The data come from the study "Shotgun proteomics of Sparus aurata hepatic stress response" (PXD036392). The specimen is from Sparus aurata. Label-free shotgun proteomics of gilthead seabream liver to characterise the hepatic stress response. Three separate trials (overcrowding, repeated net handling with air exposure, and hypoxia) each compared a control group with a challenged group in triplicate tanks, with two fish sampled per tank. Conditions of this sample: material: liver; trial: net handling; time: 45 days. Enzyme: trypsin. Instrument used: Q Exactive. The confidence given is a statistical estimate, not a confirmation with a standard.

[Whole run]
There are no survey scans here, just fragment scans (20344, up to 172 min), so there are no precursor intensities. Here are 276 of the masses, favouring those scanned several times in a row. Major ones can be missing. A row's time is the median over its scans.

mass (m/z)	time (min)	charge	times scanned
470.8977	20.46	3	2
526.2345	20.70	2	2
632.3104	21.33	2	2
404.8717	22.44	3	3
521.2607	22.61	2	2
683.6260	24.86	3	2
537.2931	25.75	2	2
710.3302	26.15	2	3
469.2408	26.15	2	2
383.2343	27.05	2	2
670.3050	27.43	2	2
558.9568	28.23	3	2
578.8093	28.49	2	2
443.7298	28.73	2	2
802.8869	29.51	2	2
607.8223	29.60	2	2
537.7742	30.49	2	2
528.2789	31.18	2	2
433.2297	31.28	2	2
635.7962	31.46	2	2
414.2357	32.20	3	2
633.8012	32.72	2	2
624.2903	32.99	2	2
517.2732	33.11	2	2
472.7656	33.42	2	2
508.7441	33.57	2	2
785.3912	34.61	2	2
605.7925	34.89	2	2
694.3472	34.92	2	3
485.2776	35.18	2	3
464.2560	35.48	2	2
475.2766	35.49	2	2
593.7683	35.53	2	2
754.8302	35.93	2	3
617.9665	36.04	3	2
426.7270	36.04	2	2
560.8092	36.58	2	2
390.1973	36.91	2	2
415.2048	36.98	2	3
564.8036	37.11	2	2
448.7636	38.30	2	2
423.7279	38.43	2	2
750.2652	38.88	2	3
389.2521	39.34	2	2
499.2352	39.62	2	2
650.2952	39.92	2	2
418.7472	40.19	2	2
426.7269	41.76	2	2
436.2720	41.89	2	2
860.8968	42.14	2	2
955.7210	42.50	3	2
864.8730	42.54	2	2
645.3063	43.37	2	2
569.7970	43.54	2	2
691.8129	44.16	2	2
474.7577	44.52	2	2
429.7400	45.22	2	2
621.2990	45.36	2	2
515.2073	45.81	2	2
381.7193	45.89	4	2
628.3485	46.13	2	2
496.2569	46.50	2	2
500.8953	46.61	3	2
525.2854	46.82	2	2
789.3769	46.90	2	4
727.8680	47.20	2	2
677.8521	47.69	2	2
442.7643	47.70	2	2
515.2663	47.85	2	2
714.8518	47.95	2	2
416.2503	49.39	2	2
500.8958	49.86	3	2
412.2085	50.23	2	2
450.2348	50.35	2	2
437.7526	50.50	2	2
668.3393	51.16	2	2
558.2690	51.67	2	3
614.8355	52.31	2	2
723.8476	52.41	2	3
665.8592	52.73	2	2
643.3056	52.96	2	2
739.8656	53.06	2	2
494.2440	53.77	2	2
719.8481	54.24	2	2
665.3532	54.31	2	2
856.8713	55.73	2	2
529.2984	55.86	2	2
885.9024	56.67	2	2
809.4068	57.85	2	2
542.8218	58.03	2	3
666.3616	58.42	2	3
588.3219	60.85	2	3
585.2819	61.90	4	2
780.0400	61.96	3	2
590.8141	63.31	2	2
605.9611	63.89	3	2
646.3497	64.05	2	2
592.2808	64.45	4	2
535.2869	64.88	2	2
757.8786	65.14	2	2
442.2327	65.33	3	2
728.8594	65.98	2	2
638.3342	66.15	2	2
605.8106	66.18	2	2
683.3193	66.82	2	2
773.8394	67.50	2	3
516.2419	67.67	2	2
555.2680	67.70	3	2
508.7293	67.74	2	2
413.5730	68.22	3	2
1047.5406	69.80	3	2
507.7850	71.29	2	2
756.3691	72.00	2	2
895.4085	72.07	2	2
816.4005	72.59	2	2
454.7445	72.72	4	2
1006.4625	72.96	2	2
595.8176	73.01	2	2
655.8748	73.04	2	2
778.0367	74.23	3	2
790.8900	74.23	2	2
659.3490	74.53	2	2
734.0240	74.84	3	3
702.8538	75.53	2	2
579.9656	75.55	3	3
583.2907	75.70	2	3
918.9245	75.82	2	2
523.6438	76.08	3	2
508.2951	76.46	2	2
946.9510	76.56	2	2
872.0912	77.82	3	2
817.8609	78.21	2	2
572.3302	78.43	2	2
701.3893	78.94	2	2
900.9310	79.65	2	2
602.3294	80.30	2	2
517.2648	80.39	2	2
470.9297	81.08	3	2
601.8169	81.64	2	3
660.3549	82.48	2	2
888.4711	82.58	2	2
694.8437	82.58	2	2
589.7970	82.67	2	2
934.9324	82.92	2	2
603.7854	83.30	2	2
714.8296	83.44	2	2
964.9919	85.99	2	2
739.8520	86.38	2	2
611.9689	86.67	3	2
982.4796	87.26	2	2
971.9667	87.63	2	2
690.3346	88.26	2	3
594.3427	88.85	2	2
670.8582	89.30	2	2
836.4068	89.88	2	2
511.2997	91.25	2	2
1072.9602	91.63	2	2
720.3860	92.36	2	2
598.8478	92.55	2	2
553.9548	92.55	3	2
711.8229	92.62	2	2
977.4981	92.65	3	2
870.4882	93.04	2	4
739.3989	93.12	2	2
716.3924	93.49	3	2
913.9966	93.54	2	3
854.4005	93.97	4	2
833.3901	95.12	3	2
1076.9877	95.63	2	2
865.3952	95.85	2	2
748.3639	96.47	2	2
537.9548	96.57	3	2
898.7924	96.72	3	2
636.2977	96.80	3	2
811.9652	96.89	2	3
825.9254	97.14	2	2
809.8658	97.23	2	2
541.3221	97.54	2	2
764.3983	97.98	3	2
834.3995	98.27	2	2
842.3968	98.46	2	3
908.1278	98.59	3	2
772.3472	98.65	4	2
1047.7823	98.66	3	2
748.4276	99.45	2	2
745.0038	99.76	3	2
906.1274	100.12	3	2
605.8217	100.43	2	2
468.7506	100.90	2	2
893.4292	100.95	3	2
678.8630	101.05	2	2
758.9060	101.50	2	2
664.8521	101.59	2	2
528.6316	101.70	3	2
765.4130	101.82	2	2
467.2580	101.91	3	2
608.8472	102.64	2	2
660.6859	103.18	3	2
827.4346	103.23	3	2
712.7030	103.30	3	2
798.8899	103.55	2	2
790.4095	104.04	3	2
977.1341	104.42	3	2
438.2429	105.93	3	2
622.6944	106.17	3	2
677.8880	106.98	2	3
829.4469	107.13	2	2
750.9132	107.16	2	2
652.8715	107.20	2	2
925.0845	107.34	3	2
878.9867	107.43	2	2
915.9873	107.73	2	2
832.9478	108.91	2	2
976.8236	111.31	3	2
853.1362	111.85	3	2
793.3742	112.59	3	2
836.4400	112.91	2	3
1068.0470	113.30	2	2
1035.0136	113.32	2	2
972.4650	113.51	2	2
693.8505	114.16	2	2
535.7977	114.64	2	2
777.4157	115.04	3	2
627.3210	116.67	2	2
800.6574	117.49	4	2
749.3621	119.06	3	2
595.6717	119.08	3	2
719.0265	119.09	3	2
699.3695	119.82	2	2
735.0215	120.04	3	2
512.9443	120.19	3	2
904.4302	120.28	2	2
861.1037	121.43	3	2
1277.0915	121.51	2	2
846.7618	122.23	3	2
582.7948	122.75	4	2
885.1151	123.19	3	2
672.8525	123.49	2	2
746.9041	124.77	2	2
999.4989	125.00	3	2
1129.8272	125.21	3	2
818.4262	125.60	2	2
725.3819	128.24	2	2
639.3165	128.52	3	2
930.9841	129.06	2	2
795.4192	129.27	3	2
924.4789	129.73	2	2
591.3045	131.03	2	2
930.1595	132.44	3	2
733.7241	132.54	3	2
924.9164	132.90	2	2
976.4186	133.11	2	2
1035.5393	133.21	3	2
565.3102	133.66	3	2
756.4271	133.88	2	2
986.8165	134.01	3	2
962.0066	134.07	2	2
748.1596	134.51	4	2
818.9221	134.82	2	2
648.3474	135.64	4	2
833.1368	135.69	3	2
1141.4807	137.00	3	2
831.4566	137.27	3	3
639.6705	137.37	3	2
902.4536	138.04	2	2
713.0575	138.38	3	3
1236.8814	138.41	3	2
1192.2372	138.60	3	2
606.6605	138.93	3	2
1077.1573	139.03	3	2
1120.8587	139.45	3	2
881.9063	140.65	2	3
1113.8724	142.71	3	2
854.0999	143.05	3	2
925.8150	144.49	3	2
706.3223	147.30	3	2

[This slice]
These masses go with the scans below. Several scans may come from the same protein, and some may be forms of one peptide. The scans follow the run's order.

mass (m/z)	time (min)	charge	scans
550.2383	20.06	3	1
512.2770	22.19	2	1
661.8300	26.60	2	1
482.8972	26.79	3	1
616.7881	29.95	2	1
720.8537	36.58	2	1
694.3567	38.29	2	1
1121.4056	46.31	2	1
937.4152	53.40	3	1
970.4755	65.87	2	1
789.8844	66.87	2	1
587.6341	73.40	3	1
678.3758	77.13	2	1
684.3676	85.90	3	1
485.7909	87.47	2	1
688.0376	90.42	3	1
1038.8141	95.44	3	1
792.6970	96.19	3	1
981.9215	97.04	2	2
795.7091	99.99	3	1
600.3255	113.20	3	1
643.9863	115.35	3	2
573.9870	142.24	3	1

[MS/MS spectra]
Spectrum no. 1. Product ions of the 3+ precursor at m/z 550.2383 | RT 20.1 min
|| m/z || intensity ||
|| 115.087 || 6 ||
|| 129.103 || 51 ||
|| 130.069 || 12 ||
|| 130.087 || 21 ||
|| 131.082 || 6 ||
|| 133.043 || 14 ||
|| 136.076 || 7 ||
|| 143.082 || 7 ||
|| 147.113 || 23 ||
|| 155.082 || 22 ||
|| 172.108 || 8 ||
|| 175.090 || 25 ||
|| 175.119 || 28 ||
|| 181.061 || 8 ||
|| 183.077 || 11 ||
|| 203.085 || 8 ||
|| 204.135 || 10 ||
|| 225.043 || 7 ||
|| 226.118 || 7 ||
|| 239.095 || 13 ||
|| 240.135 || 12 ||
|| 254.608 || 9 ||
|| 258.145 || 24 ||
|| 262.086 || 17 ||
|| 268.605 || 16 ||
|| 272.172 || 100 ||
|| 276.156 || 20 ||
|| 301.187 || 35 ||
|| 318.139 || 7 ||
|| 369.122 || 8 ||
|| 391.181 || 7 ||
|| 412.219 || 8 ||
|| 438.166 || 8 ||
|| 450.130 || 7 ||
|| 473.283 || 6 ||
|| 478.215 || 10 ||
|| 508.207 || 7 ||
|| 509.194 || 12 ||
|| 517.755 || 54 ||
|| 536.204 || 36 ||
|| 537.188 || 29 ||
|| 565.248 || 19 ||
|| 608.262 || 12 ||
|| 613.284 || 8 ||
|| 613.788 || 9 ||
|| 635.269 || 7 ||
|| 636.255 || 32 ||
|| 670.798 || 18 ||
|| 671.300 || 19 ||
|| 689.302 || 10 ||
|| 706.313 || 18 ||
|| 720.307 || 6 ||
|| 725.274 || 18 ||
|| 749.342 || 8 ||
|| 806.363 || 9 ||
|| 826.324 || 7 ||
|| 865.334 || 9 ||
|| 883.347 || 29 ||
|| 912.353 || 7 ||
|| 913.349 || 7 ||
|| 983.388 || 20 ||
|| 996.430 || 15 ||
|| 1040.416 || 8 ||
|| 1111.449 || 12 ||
Leading candidate: QAGC[+57.0215]HVIGTC[+57.0215]SSDEK
Reliability: 99%
Source protein: 15-oxoprostaglandin 13-reductase (PTGR3, A0A671WLQ8)
Annotation: 129.103 is y1-H2O, 130.069 is y2-NH3++, 130.087 is y1-NH3, 133.043 is imm. C(cam), 147.113 is y1, 172.108 is a2, 183.077 is b2-NH3, 258.145 is y2-H2O, 268.605 is b5-H2O++, 276.156 is y2, 318.139 is b6-H2O++, 391.181 is y3, 450.130 is int(C[+57.0215]SSD), 478.215 is y4, 536.204 is b5-H2O, 537.188 is b5-NH3, 565.248 is y5, 635.269 is b6-H2O, 636.255 is b6-NH3, 725.274 is y6, 749.342 is b7-NH3, 806.363 is b8-NH3, 826.324 is y7, 865.334 is y8-H2O, 883.347 is y8, 996.430 is y9

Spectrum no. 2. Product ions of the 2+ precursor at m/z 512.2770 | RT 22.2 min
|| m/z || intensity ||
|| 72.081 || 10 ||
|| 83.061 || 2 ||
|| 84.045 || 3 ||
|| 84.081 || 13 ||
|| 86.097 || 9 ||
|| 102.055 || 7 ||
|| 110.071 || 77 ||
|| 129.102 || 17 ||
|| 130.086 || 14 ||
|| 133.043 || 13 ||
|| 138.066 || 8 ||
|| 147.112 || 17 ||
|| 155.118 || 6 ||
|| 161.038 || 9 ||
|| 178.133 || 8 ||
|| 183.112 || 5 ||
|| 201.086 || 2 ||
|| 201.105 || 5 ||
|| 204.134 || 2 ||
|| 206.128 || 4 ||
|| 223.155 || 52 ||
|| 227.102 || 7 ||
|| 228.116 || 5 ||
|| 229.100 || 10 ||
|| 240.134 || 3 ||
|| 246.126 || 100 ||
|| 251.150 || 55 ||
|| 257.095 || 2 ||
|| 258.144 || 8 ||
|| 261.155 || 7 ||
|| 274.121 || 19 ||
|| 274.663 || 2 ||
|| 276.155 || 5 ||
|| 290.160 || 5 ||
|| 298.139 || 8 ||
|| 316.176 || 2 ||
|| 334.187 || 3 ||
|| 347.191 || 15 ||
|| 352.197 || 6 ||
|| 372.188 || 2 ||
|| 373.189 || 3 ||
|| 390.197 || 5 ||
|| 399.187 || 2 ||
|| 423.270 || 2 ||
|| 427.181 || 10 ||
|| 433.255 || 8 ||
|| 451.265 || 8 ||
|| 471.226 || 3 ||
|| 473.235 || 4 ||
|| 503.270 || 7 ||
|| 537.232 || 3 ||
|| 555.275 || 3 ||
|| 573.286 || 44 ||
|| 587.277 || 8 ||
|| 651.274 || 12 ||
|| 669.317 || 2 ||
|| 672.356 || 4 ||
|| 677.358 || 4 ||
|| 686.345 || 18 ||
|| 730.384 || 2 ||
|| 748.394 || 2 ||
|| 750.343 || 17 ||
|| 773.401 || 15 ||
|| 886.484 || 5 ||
Leading candidate: HLTVPEAEK
Reliability: 99%
Source protein: Serotransferrin (Tf, F2YLA1)
Annotation: 72.081 is imm. V, 84.045 is imm. E-H2O, 84.081 is imm. K-NH3, 86.097 is imm. L/I, 102.055 is imm. E, 110.071 is imm. H, 129.102 is y1-H2O, 130.086 is y1-NH3, 147.112 is y1, 201.086 is int(EA), 223.155 is a2, 227.102 is int(PE), 251.150 is b2, 258.144 is y2-H2O, 274.663 is b5++, 276.155 is y2, 298.139 is int(PEA), 334.187 is b3-H2O, 347.191 is y3, 352.197 is b3, 423.270 is a4, 427.181 is int(PEAE), 433.255 is b4-H2O, 451.265 is b4, 503.270 is p-H2O++, 555.275 is y5-H2O, 573.286 is y5, 672.356 is y6, 677.358 is b6, 730.384 is b7-H2O, 748.394 is b7, 773.401 is y7, 886.484 is y8
Likely interfering peptide: C[+57.0215]IVNM[+15.9949]EGGK/2 at m/z 512.23, with 204.134 is y2, 261.155 is y3, 274.121 is b2, 373.189 is b3, 390.197 is y4, 537.232 is y5, 651.274 is y6, 750.343 is y7

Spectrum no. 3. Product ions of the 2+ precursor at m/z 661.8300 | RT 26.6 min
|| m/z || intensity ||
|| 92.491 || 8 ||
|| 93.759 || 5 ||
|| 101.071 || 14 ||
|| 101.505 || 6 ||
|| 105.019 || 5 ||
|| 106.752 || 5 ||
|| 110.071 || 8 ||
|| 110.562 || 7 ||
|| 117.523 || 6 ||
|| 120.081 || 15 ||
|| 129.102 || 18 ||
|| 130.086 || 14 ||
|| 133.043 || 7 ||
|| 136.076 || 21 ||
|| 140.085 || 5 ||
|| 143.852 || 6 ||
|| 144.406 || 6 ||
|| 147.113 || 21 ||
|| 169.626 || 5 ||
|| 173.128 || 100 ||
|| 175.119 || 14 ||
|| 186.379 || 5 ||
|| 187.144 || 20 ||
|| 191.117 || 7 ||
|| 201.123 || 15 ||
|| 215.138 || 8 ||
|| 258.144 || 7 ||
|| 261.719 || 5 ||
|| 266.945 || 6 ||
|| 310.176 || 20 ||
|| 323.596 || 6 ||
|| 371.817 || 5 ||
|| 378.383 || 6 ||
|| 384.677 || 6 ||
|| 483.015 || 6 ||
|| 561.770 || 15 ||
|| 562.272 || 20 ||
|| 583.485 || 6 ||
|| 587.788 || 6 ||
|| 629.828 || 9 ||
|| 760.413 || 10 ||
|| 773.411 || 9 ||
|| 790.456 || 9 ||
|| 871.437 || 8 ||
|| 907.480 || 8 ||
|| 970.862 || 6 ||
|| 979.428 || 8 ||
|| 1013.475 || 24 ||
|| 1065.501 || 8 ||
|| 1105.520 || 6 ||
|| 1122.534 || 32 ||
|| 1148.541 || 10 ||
Leading candidate: SIGC[+57.0215]DRPINYK
Reliability: 99%
Source protein: 15-oxoprostaglandin 13-reductase (PTGR3, A0A671WLQ8)
Annotation: 129.102 is y1-H2O, 130.086 is y1-NH3, 133.043 is imm. C(cam), 136.076 is imm. Y, 147.113 is y1, 173.128 is a2, 201.123 is b2, 258.144 is b3, 310.176 is y2, 384.677 is b7-H2O++, 561.770 is y9++, 562.272 is y9++ 13C, 790.456 is y6, 1013.475 is b9, 1122.534 is y9

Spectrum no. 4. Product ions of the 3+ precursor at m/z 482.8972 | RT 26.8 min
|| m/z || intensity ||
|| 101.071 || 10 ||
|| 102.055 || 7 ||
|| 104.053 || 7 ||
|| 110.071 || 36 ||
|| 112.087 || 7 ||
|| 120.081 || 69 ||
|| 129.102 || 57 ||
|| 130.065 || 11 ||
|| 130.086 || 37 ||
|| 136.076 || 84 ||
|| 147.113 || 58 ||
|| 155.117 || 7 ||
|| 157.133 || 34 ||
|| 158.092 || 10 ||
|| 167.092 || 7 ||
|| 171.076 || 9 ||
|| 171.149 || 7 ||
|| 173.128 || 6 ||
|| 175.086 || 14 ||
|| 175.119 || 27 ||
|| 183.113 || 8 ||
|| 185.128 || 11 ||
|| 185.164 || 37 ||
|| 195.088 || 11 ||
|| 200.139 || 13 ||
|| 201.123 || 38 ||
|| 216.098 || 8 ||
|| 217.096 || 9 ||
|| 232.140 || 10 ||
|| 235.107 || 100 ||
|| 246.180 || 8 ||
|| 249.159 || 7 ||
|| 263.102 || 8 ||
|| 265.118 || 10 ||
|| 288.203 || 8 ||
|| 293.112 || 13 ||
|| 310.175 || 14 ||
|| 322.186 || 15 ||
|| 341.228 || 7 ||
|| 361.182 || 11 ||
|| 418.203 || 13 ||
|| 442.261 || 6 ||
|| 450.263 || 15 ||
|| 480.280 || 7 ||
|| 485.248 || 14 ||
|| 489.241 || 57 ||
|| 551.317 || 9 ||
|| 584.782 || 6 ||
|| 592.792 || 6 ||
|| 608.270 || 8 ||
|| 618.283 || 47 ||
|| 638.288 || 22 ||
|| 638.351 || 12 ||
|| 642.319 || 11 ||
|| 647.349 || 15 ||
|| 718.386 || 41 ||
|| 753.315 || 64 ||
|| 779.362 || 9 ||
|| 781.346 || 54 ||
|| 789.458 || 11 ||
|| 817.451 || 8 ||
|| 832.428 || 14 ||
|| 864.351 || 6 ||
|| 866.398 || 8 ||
Leading candidate: DFNTHGHSGALYK
Reliability: 99%
Source protein: C-type lectin domain family 4 member M-like (LOC115566268, A0A671U6R0)
Annotation: 110.071 is imm. H, 120.081 is imm. F, 129.102 is y1-H2O, 130.086 is y1-NH3, 136.076 is imm. Y, 147.113 is y1, 216.098 is int(SGA), 235.107 is a2, 263.102 is b2, 310.175 is y2, 485.248 is y9++, 551.317 is y5, 592.792 is y11++, 638.351 is y6, 832.428 is y8
Likely interfering peptide: ALYEAGEGR/2 at m/z 483.24, with 175.119 is y1, 185.128 is b2, 232.140 is y2, 361.182 is y3, 418.203 is y4, 489.241 is y5, 618.283 is y6, 781.346 is y7

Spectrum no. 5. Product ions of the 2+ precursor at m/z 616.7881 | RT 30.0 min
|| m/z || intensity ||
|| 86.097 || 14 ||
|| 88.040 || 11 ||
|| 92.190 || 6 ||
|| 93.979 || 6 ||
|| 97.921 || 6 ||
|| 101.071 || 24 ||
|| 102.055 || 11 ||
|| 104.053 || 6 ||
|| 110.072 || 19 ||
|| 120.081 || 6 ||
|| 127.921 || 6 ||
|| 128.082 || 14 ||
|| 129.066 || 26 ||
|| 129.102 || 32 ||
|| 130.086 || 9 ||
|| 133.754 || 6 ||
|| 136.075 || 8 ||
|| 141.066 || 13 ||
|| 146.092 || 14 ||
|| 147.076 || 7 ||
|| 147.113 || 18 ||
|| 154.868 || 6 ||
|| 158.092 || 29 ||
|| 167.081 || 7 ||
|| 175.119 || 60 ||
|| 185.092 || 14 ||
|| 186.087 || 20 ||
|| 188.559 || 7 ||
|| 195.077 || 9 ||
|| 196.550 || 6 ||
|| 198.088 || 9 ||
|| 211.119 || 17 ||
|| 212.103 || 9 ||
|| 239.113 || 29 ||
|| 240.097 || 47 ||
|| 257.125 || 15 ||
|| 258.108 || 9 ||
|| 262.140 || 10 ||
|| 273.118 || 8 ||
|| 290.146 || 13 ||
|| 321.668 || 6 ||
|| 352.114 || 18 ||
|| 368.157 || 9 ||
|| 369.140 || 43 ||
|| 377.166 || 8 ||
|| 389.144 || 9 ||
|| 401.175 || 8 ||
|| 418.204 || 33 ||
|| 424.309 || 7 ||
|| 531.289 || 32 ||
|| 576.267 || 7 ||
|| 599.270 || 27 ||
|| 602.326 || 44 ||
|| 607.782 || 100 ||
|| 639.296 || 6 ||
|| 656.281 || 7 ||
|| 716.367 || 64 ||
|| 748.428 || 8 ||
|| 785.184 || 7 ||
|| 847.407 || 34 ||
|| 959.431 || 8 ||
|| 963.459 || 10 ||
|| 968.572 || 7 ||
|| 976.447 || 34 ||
Leading candidate: QQEMNALQDR
Reliability: 99%
Source protein: Ribosome binding protein 1a (RRBP1, A0A671YV38)
Annotation: 86.097 is imm. L/I, 88.040 is imm. D, 101.071 is a1, 102.055 is imm. E, 104.053 is imm. M, 158.092 is y1-NH3, 175.119 is y1, 186.087 is int(NA), 239.113 is b2-H2O, 240.097 is b2-NH3, 257.125 is b2, 258.108 is int(QE), 273.118 is y2-NH3, 290.146 is y2, 368.157 is b3-H2O, 369.140 is b3-NH3, 401.175 is y3-NH3, 418.204 is y3, 531.289 is y4, 602.326 is y5, 607.782 is p-H2O++, 716.367 is y6, 847.407 is y7, 959.431 is y8-NH3, 976.447 is y8

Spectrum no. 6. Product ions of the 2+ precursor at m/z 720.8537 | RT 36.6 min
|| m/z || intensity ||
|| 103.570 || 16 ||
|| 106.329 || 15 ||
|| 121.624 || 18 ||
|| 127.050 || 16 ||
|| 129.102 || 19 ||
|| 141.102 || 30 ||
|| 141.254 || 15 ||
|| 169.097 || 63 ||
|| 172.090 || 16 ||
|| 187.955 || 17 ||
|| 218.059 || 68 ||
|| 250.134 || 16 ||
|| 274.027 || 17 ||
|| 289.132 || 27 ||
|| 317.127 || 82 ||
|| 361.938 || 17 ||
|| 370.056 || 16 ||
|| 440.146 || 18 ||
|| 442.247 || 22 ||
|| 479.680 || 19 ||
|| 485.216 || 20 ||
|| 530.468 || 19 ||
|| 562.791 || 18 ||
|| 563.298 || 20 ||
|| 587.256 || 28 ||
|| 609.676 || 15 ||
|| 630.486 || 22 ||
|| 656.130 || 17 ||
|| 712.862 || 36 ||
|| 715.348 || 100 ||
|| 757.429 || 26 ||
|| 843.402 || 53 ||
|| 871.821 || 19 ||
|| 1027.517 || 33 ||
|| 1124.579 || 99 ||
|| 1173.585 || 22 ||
Leading candidate: C[+57.0215]GVPAIQPNTNNR
Reliability: 99%
Source protein: Proproteinase E-like (LOC115590847, A0A671WFH4)
Annotation: 141.102 is int(PA-CO), 169.097 is int(PA), 218.059 is b2, 289.132 is a3, 317.127 is b3, 485.216 is b5, 562.791 is y10++, 715.348 is y6, 843.402 is y7, 1027.517 is y9, 1124.579 is y10

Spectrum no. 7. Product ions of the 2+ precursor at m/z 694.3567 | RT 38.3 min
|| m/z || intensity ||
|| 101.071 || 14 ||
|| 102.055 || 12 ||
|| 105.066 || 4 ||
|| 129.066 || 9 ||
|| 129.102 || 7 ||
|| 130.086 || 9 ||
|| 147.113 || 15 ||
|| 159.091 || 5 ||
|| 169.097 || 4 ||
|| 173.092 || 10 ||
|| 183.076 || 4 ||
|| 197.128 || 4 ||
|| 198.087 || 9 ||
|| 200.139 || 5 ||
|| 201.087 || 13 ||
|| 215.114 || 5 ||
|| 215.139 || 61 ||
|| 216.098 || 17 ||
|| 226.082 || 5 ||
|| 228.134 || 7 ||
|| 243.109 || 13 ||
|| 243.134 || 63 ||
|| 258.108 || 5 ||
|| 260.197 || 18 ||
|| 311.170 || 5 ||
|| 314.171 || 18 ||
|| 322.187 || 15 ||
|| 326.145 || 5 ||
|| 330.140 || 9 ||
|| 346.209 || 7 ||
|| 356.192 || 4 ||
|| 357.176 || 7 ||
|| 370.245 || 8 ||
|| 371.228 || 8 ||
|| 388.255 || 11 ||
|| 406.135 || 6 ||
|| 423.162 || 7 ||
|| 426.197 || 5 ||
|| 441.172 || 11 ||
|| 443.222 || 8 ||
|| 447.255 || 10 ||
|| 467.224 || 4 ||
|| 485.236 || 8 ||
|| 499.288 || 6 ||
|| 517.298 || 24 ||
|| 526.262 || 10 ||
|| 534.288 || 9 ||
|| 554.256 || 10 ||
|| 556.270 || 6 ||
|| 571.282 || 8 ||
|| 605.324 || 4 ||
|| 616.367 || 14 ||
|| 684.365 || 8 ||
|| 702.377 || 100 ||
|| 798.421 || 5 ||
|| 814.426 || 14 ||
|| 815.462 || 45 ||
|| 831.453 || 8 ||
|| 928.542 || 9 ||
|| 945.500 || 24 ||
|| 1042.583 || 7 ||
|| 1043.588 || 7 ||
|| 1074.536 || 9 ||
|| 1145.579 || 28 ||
Leading candidate: LEAENQSVEQLK
Reliability: 99%
Source protein: Ribosome binding protein 1a (RRBP1, A0A671YV38)
Annotation: 101.071 is imm. Q, 102.055 is imm. E, 129.102 is y1-H2O, 130.086 is y1-NH3, 147.113 is y1, 173.092 is int(EA-CO), 183.076 is int(EA-H2O), 201.087 is int(EA), 215.114 is int(NQ-CO), 215.139 is a2, 243.109 is int(NQ), 243.134 is b2, 258.108 is int(EQ), 260.197 is y2, 314.171 is b3, 330.140 is int(NQS), 357.176 is int(VEQ), 370.245 is y3-H2O, 371.228 is y3-NH3, 388.255 is y3, 499.288 is y4-H2O, 517.298 is y4, 616.367 is y5, 814.426 is y7-NH3, 831.453 is y7, 945.500 is y8, 1074.536 is y9, 1145.579 is y10
Likely interfering peptide: GASQNIIPASTGAAK/2 at m/z 693.37, with 129.066 is b2, 216.098 is b3, 346.209 is y4, 447.255 is y5, 534.288 is y6, 571.282 is b6, 605.324 is y7, 684.365 is b7, 702.377 is y8, 815.462 is y9, 928.542 is y10, 1042.583 is y11

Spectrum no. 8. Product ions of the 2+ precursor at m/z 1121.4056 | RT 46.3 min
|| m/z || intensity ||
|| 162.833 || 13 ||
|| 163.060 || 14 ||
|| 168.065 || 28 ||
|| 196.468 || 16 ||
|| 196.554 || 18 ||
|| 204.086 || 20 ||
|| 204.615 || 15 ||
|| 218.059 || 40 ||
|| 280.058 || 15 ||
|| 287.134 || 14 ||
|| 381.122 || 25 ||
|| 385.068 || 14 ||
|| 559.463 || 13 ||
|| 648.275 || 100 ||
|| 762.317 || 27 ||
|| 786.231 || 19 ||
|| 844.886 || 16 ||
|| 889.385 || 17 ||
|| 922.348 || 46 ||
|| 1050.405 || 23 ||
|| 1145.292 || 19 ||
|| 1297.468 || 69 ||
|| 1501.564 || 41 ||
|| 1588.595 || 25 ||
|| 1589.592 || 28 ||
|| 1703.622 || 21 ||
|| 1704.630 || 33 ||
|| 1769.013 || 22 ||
Leading candidate: C[+57.0215]GYGTDSGFSC[+57.0215]QC[+57.0215]NPSC[+57.0215]ER
Reliability: 99%
Source protein: Uridylate-specific endoribonuclease (ENDOU, A0A671TIF3)
Annotation: 218.059 is b2, 287.134 is y2-NH3, 381.122 is b3, 648.275 is y5, 762.317 is y6, 922.348 is y7, 1050.405 is y8, 1297.468 is y10, 1501.564 is y12, 1588.595 is y13, 1589.592 is y13 13C, 1703.622 is y14, 1704.630 is y14 13C

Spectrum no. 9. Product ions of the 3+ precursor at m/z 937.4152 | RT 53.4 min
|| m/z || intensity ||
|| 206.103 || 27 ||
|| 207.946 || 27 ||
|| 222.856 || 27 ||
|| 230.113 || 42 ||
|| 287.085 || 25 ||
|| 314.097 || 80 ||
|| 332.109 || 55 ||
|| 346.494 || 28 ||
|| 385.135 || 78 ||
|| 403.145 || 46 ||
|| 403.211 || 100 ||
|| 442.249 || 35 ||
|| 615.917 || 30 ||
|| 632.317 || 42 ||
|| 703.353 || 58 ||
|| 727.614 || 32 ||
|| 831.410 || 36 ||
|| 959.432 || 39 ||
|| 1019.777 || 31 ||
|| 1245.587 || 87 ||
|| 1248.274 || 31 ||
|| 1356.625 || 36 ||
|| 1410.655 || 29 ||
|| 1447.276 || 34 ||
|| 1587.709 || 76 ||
Leading candidate: DDTAYTQVSDKPDEPSETQATQPMR
Reliability: 90%
Source protein: Scavenger receptor class B, member 2a (scarb2a, A0A671U7Z2)
Annotation: 230.113 is int(TQ), 314.097 is b3-H2O, 332.109 is b3, 385.135 is b4-H2O, 403.145 is b4, 403.211 is y3, 632.317 is y5, 703.353 is y6, 831.410 is y7, 1245.587 is y11, 1356.625 is y12-H2O

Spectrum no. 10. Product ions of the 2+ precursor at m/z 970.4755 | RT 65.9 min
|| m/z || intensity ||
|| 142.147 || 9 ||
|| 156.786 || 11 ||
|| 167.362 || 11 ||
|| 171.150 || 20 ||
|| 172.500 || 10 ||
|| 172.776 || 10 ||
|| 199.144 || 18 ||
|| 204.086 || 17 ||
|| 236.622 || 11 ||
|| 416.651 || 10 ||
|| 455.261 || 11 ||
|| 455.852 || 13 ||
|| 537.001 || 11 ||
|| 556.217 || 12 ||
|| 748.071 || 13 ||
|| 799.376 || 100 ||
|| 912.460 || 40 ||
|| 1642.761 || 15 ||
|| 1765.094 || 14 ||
Leading candidate: VVVDQDSDAVLPC[+57.0215]SPNPK
Reliability: 90%
Source protein: Butyrophilin-like protein 1 (LOC115583282, A0A671UH75)
Annotation: 171.150 is a2, 199.144 is b2, 455.261 is y4, 556.217 is int(PC[+57.0215]SPN), 799.376 is y7, 912.460 is y8

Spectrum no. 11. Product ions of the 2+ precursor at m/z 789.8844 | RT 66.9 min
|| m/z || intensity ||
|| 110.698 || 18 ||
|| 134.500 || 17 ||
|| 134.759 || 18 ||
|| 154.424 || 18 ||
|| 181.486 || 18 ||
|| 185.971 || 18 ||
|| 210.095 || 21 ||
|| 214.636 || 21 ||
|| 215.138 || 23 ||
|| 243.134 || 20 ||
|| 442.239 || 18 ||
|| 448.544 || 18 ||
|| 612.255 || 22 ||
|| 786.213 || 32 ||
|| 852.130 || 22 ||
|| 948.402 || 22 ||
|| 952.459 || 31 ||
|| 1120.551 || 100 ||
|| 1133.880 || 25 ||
Leading candidate: ELSEPAGAVIYC[+57.0215]NR
Reliability: 90%
Source protein: Phosphoribosylformylglycinamidine synthase (PFAS, A0A671VX58)
Annotation: 215.138 is a2, 243.134 is b2, 612.255 is y4, 952.459 is y8, 1120.551 is y10

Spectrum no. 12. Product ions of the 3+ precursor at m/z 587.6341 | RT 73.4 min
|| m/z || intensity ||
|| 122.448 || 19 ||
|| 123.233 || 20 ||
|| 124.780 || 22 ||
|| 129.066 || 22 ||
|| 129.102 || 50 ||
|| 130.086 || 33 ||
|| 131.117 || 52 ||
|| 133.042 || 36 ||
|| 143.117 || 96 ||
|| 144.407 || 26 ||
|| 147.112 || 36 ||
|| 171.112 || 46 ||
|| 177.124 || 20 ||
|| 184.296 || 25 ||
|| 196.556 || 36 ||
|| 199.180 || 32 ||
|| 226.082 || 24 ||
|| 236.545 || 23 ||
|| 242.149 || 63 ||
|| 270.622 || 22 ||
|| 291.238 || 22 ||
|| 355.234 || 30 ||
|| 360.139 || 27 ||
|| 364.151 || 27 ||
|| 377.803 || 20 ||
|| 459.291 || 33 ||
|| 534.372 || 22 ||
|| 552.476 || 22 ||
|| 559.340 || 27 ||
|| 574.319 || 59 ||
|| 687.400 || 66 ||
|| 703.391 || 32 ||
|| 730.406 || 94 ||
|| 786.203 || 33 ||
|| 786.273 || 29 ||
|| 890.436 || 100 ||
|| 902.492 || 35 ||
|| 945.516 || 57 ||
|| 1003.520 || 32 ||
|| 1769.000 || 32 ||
Leading candidate: LQLSEC[+57.0215]QSQLDLAQK
Reliability: 99%
Source protein: Ribosome binding protein 1a (RRBP1, A0A671YV38)
Annotation: 129.102 is y1-H2O, 130.086 is y1-NH3, 133.042 is imm. C(cam), 147.112 is y1, 242.149 is b2, 355.234 is b3, 459.291 is y4, 574.319 is y5, 687.400 is y6, 902.492 is y8

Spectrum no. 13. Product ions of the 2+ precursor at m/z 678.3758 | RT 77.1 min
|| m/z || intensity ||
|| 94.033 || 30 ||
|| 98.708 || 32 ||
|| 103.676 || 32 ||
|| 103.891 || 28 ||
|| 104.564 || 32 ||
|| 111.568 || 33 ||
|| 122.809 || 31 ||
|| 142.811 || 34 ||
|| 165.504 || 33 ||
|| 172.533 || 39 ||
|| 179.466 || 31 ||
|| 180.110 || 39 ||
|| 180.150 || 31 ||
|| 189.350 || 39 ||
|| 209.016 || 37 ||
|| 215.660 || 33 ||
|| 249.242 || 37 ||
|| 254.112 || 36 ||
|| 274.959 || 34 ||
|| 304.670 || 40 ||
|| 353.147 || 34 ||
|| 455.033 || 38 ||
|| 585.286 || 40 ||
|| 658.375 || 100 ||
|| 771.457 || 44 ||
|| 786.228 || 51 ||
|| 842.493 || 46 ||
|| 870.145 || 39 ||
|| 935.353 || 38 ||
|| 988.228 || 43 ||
Leading candidate: PSSLEAIPSVVEK
Reliability: 80%
Source protein: 2-hydroxyacyl-CoA lyase 1 (HACL1, A0A671UPI0), if the peptide is right
Annotation: 254.112 is b3-H2O, 585.286 is b6, 658.375 is y6, 771.457 is y7, 842.493 is y8

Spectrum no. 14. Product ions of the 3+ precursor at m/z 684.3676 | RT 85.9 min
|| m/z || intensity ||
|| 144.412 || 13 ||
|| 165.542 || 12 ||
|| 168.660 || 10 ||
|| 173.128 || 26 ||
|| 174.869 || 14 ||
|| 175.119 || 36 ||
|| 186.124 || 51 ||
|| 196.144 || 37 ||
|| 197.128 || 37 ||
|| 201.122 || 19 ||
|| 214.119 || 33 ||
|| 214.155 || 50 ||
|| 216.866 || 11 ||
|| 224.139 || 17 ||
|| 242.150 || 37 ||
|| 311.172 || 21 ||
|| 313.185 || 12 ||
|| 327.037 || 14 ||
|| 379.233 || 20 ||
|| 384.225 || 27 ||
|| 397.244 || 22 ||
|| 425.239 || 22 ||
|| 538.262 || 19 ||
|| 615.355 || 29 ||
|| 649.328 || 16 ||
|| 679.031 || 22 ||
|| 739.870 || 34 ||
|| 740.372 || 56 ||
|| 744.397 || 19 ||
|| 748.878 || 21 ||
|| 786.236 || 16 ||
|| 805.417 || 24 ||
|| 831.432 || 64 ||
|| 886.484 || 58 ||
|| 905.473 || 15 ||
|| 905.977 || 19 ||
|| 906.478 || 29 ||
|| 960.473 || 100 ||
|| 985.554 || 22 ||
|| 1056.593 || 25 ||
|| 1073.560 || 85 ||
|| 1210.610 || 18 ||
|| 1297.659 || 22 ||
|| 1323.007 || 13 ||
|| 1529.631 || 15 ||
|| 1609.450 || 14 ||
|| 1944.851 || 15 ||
Leading candidate: QLSLLQASHLESEQALQR
Reliability: 99%
Source protein: Ribosome binding protein 1a (RRBP1, A0A671YV38)
Annotation: 173.128 is int(LS-CO), 175.119 is y1, 201.122 is int(LS), 214.155 is a2, 224.139 is b2-H2O, 242.150 is b2, 311.172 is b3-H2O, 313.185 is int(LQA), 425.239 is b4-NH3, 615.355 is y5, 649.328 is y11++, 739.870 is y13-H2O++, 740.372 is y13-NH3++, 744.397 is y6, 748.878 is y13++, 805.417 is y14++, 831.432 is y7, 905.473 is y16++, 905.977 is y16++ 13C, 906.478 is y16++ 13C2, 960.473 is y8, 1073.560 is y9, 1210.610 is y10, 1297.659 is y11

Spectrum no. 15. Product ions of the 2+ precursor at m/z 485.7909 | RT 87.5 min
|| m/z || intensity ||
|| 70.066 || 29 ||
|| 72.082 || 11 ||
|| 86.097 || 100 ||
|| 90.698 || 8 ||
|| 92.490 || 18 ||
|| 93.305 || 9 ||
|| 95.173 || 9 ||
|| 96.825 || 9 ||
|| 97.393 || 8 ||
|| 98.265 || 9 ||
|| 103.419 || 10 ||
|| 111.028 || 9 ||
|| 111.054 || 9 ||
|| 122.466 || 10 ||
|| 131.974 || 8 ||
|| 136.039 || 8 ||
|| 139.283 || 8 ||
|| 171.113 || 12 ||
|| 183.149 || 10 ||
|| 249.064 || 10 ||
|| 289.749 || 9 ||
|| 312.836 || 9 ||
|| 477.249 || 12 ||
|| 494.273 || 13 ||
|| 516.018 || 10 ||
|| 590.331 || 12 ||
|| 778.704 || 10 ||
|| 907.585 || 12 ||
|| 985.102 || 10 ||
Leading candidate: LGLPLGC[+57.0215]IK
Reliability: 90%
Source protein: malate synthase (ugl, A0A671VCU3)
Annotation: 70.066 is imm. P, 86.097 is imm. L/I, 171.113 is b2, 477.249 is y4, 590.331 is y5

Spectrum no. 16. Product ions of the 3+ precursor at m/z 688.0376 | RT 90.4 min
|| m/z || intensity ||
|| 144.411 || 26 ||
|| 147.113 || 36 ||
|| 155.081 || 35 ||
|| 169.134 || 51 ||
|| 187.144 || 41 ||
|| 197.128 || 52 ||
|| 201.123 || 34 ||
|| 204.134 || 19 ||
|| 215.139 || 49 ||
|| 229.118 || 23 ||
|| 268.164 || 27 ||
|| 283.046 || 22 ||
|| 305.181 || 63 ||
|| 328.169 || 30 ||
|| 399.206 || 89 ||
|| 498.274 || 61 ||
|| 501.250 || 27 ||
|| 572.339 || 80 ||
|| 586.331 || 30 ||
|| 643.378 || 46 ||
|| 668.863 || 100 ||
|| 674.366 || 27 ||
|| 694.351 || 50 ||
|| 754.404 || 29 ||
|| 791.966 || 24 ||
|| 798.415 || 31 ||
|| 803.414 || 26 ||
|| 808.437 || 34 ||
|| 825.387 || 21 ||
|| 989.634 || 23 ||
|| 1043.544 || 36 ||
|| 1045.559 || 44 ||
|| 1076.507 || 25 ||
Leading candidate: EVPVMAVPPVGSQQAPAVTGK
Reliability: 90%
Source protein: Ribosome binding protein 1a (RRBP1, A0A671YV38)
Annotation: 147.113 is y1, 201.123 is a2, 204.134 is y2, 229.118 is b2, 268.164 is int(AVP), 305.181 is y3, 328.169 is int(PVM), 399.206 is int(PVMA), 498.274 is int(PVMAV), 572.339 is y6, 643.378 is y7, 668.863 is y14++, 754.404 is y8-NH3, 1043.544 is y11

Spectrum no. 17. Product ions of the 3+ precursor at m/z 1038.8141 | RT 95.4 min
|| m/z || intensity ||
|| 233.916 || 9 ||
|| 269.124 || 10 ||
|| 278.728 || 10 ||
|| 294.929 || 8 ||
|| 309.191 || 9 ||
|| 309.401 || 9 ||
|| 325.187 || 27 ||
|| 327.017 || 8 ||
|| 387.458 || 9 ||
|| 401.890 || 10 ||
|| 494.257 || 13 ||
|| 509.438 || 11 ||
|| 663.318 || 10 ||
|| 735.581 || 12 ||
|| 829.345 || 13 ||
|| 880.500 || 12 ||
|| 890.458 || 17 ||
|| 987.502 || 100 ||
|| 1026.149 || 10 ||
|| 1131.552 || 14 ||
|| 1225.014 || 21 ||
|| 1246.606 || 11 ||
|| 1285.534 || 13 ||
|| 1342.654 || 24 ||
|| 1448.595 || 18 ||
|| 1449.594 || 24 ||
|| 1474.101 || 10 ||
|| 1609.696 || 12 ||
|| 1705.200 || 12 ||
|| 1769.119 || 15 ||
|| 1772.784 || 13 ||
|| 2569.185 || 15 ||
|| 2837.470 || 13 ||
Leading candidate: YLDDQGHPTEEYPLNPNGSPGGIAGLC[+57.0215]SR
Reliability: 90%
Source protein: Phosphoribosylformylglycinamidine synthase (PFAS, A0A671VX58)
Annotation: 269.124 is int(PNG), 325.187 is int(PLN), 494.257 is y10++, 663.318 is y6, 829.345 is b7, 890.458 is y9, 987.502 is y10, 1131.552 is y12, 1285.534 is b11, 1342.654 is y14, 1448.595 is b12, 1449.594 is b12 13C, 1772.784 is b15

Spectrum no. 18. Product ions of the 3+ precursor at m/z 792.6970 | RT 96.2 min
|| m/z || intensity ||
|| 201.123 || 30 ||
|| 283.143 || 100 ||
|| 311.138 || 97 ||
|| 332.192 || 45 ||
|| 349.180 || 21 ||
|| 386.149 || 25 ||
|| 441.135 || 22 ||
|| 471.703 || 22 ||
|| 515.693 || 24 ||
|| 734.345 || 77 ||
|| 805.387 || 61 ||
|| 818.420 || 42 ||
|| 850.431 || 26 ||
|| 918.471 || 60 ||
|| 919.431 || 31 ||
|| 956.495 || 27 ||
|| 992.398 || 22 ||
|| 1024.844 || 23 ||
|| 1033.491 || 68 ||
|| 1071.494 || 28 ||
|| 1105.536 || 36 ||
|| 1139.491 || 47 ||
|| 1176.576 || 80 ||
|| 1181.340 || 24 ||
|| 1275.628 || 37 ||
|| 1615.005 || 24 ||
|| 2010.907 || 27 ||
Leading candidate: TSMYGRPGAC[+57.0215]YVDIAGDMVNAK
Reliability: 60%
Source protein: 2-hydroxyacyl-CoA lyase 1 (HACL1, A0A671UPI0), if the peptide is right
Annotation: 201.123 is y2-NH3, 332.192 is y3, 386.149 is int(PGAC[+57.0215]), 734.345 is y7, 805.387 is y8, 918.471 is y9, 1033.491 is y10

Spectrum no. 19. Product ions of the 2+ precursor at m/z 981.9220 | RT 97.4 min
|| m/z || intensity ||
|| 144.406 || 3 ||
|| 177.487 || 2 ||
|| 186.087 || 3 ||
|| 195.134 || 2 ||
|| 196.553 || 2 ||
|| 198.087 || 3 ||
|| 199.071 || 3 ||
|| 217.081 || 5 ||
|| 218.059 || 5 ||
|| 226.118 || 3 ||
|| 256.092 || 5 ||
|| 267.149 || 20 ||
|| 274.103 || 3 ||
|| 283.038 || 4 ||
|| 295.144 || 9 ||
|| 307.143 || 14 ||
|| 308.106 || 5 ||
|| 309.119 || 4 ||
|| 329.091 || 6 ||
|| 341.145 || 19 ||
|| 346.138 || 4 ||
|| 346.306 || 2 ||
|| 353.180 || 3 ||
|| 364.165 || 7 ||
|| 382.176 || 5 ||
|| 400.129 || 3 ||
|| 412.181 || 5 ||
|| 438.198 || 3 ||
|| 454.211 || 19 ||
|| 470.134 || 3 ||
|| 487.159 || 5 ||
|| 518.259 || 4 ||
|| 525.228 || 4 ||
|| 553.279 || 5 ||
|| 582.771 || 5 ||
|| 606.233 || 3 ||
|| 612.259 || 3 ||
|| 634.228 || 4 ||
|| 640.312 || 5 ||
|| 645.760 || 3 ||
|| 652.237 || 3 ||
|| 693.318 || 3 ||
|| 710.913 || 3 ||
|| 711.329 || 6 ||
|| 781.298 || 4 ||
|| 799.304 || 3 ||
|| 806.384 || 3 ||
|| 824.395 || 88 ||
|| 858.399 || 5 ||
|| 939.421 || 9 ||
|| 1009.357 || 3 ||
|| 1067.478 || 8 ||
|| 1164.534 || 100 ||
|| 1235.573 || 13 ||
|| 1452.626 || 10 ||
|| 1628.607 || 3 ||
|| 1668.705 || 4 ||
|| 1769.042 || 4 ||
Leading candidate: FFSEGC[+57.0215]APGADPSSVFC[+57.0215]K
Reliability: 99%
Source protein: Serotransferrin (Tf, F2YLA1)
Annotation: 199.071 is int(SE-H2O), 217.081 is int(SE), 218.059 is int(GC[+57.0215]), 226.118 is int(APG), 256.092 is int(SEG-H2O), 267.149 is a2, 274.103 is int(SEG), 295.144 is b2, 307.143 is y2, 308.106 is int(FC[+57.0215]), 341.145 is int(PGAD), 364.165 is b3-H2O, 382.176 is b3, 438.198 is int(PGADP), 454.211 is y3, 518.259 is int(PSSVF), 525.228 is int(PGADPS), 553.279 is y4, 582.771 is y11++, 640.312 is y5, 781.298 is b7-H2O, 799.304 is b7, 806.384 is y7-H2O, 824.395 is y7, 939.421 is y8, 1067.478 is y10, 1164.534 is y11, 1235.573 is y12, 1452.626 is y14, 1668.705 is y16

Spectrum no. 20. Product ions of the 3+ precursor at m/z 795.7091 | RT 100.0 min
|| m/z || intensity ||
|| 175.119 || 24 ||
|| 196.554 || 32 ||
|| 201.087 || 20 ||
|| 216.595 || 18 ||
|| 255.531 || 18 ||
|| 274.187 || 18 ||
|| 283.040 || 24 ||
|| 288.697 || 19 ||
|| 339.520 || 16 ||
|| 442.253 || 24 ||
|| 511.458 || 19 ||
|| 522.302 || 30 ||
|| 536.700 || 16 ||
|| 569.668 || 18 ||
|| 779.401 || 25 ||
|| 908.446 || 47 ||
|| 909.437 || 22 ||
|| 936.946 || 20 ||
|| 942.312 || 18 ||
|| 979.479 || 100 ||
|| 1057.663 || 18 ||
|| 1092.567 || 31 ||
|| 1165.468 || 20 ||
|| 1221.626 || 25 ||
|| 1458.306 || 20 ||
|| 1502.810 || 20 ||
Leading candidate: MTGQNEGFTAQQLAEQETFVR
Reliability: 90%
Source protein: Uridylate-specific endoribonuclease (ENDOU, A0A671TIF3)
Annotation: 175.119 is y1, 201.087 is int(AE), 274.187 is y2, 522.302 is y4, 779.401 is y6, 908.446 is y7, 979.479 is y8, 1092.567 is y9

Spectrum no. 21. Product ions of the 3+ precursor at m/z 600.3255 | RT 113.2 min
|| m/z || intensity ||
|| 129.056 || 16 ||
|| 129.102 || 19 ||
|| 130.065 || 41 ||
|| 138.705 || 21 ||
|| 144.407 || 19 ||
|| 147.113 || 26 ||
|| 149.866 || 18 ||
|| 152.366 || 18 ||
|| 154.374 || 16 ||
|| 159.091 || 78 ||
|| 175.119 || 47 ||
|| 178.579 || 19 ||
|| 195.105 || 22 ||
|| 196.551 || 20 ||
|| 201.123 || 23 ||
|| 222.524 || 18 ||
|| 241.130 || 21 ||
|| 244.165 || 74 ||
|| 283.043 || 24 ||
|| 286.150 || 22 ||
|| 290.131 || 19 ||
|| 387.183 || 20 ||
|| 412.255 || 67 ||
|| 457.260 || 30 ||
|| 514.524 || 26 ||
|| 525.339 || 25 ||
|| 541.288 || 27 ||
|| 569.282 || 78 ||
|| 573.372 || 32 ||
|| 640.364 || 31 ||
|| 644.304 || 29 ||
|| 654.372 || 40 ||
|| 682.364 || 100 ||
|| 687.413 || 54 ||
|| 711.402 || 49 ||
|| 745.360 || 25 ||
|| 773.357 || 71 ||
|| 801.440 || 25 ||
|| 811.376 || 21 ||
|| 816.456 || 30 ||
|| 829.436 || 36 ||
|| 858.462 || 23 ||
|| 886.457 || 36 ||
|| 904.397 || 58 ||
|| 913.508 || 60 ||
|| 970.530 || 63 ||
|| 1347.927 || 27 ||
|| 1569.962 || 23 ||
Leading candidate: REPWLFGPENTALIR
Reliability: 99%
Source protein: Neutral alpha-glucosidase AB (GANAB, A0A671WPC5)
Annotation: 159.091 is imm. W, 175.119 is y1, 286.150 is b2, 457.260 is y8++, 541.288 is a4, 569.282 is b4, 573.372 is y5, 654.372 is a5, 682.364 is b5, 687.413 is y6, 801.440 is a6, 816.456 is y7, 829.436 is b6, 858.462 is a7, 886.457 is b7, 913.508 is y8, 970.530 is y9
Likely interfering peptide: TREAWEMWADIPAPK/3 at m/z 600.96, with 147.113 is y1, 244.165 is y2, 412.255 is y4, 525.339 is y5, 640.364 is y6, 711.402 is y7, 773.357 is b6, 904.397 is b7

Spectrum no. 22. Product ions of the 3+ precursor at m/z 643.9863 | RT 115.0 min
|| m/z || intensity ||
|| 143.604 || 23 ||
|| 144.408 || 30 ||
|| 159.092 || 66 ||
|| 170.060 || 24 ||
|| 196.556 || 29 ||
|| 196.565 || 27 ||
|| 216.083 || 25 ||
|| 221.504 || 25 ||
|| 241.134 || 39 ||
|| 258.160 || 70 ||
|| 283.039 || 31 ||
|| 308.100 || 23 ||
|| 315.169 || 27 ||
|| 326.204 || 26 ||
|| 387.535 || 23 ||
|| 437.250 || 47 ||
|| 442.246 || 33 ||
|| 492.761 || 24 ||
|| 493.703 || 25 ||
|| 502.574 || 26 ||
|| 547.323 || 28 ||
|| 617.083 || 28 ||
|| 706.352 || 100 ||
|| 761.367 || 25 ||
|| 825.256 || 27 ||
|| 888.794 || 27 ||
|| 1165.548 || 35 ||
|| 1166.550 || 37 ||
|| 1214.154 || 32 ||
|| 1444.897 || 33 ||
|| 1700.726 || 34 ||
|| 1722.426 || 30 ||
Leading candidate: WVLTAGHC[+57.0215]IWPGDVYR
Reliability: 60%
Source protein: Proproteinase E-like (LOC115590847, A0A671WFH4), if the peptide is right
Annotation: 159.092 is imm. W, 258.160 is a2, 437.250 is y3, 706.352 is y6, 1165.548 is y9, 1166.550 is y9 13C

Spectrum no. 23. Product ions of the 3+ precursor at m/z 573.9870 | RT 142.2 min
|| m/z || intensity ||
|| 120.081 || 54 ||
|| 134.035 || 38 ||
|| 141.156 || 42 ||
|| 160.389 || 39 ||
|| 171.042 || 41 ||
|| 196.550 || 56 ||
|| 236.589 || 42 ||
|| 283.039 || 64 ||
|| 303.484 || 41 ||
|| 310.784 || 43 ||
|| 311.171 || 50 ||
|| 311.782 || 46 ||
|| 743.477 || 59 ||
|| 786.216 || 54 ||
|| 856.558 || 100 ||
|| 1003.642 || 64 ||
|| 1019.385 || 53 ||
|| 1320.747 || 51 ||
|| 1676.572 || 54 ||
Leading candidate: LNTAADMFLEVVLKR
Reliability: 90%
Source protein: malate synthase (ugl, A0A671VCU3)
Annotation: 120.081 is imm. F, 311.171 is b3-H2O, 743.477 is y6, 856.558 is y7, 1003.642 is y8, 1320.747 is y11

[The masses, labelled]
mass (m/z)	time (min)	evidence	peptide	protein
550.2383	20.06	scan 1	QAGC[+57.0215]HVIGTC[+57.0215]SSDEK	PTGR3
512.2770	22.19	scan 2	HLTVPEAEK	Serotransferrin (F2YLA1)
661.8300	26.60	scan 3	SIGC[+57.0215]DRPINYK	PTGR3
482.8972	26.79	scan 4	DFNTHGHSGALYK	C-type lectin domain family 4 member M-like (A0A671U6R0)
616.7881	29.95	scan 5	QQEMNALQDR	RRBP1
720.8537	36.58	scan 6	C[+57.0215]GVPAIQPNTNNR	Proproteinase E-like (A0A671WFH4)
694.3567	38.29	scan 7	LEAENQSVEQLK	RRBP1
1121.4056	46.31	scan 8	C[+57.0215]GYGTDSGFSC[+57.0215]QC[+57.0215]NPSC[+57.0215]ER	ENDOU
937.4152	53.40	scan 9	DDTAYTQVSDKPDEPSETQATQPMR	scarb2a
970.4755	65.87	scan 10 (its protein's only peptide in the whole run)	VVVDQDSDAVLPC[+57.0215]SPNPK	Butyrophilin-like protein 1 (A0A671UH75) (rests on one peptide)
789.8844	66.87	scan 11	ELSEPAGAVIYC[+57.0215]NR	PFAS
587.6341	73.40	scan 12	LQLSEC[+57.0215]QSQLDLAQK	RRBP1
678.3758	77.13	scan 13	PSSLEAIPSVVEK (uncertain)	HACL1, if the peptide is right
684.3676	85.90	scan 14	QLSLLQASHLESEQALQR	RRBP1
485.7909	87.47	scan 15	LGLPLGC[+57.0215]IK	ugl
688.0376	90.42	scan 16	EVPVMAVPPVGSQQAPAVTGK	RRBP1
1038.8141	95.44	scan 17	YLDDQGHPTEEYPLNPNGSPGGIAGLC[+57.0215]SR	PFAS
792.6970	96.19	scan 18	TSMYGRPGAC[+57.0215]YVDIAGDMVNAK (uncertain)	HACL1, if the peptide is right
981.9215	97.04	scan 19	FFSEGC[+57.0215]APGADPSSVFC[+57.0215]K	Serotransferrin (F2YLA1)
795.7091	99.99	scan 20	MTGQNEGFTAQQLAEQETFVR	ENDOU
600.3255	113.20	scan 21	REPWLFGPENTALIR	GANAB
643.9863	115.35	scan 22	WVLTAGHC[+57.0215]IWPGDVYR (uncertain)	Proproteinase E-like (A0A671WFH4), if the peptide is right
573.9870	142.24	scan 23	LNTAADMFLEVVLKR	ugl

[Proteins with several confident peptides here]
- Scans 1 and 3: 2 peptides of 15-oxoprostaglandin 13-reductase (PTGR3, A0A671WLQ8). These scans cover residues 220-234 and 240-250 of its 404 residues.
- Scans 2 and 19: 2 peptides of Serotransferrin (Tf, F2YLA1). These scans cover residues 219-227 and 481-498 of its 691 residues.
- Scans 5, 7, 12, 14 and 16: 5 peptides of Ribosome binding protein 1a (RRBP1, A0A671YV38). These scans cover residues 265-285, 417-426, 530-547, 881-892 and 920-934 of its 1092 residues.
- Scans 8 and 20: 2 peptides of Uridylate-specific endoribonuclease (ENDOU, A0A671TIF3). These scans cover residues 42-60 and 200-220 of its 400 residues.
- Scans 11 and 17: 2 peptides of Phosphoribosylformylglycinamidine synthase (PFAS, A0A671VX58). These scans cover residues 590-603 and 1303-1331 of its 1382 residues.
- Scans 15 and 23: 2 peptides of malate synthase (ugl, A0A671VCU3). These scans cover residues 267-275 and 536-550 of its 587 residues.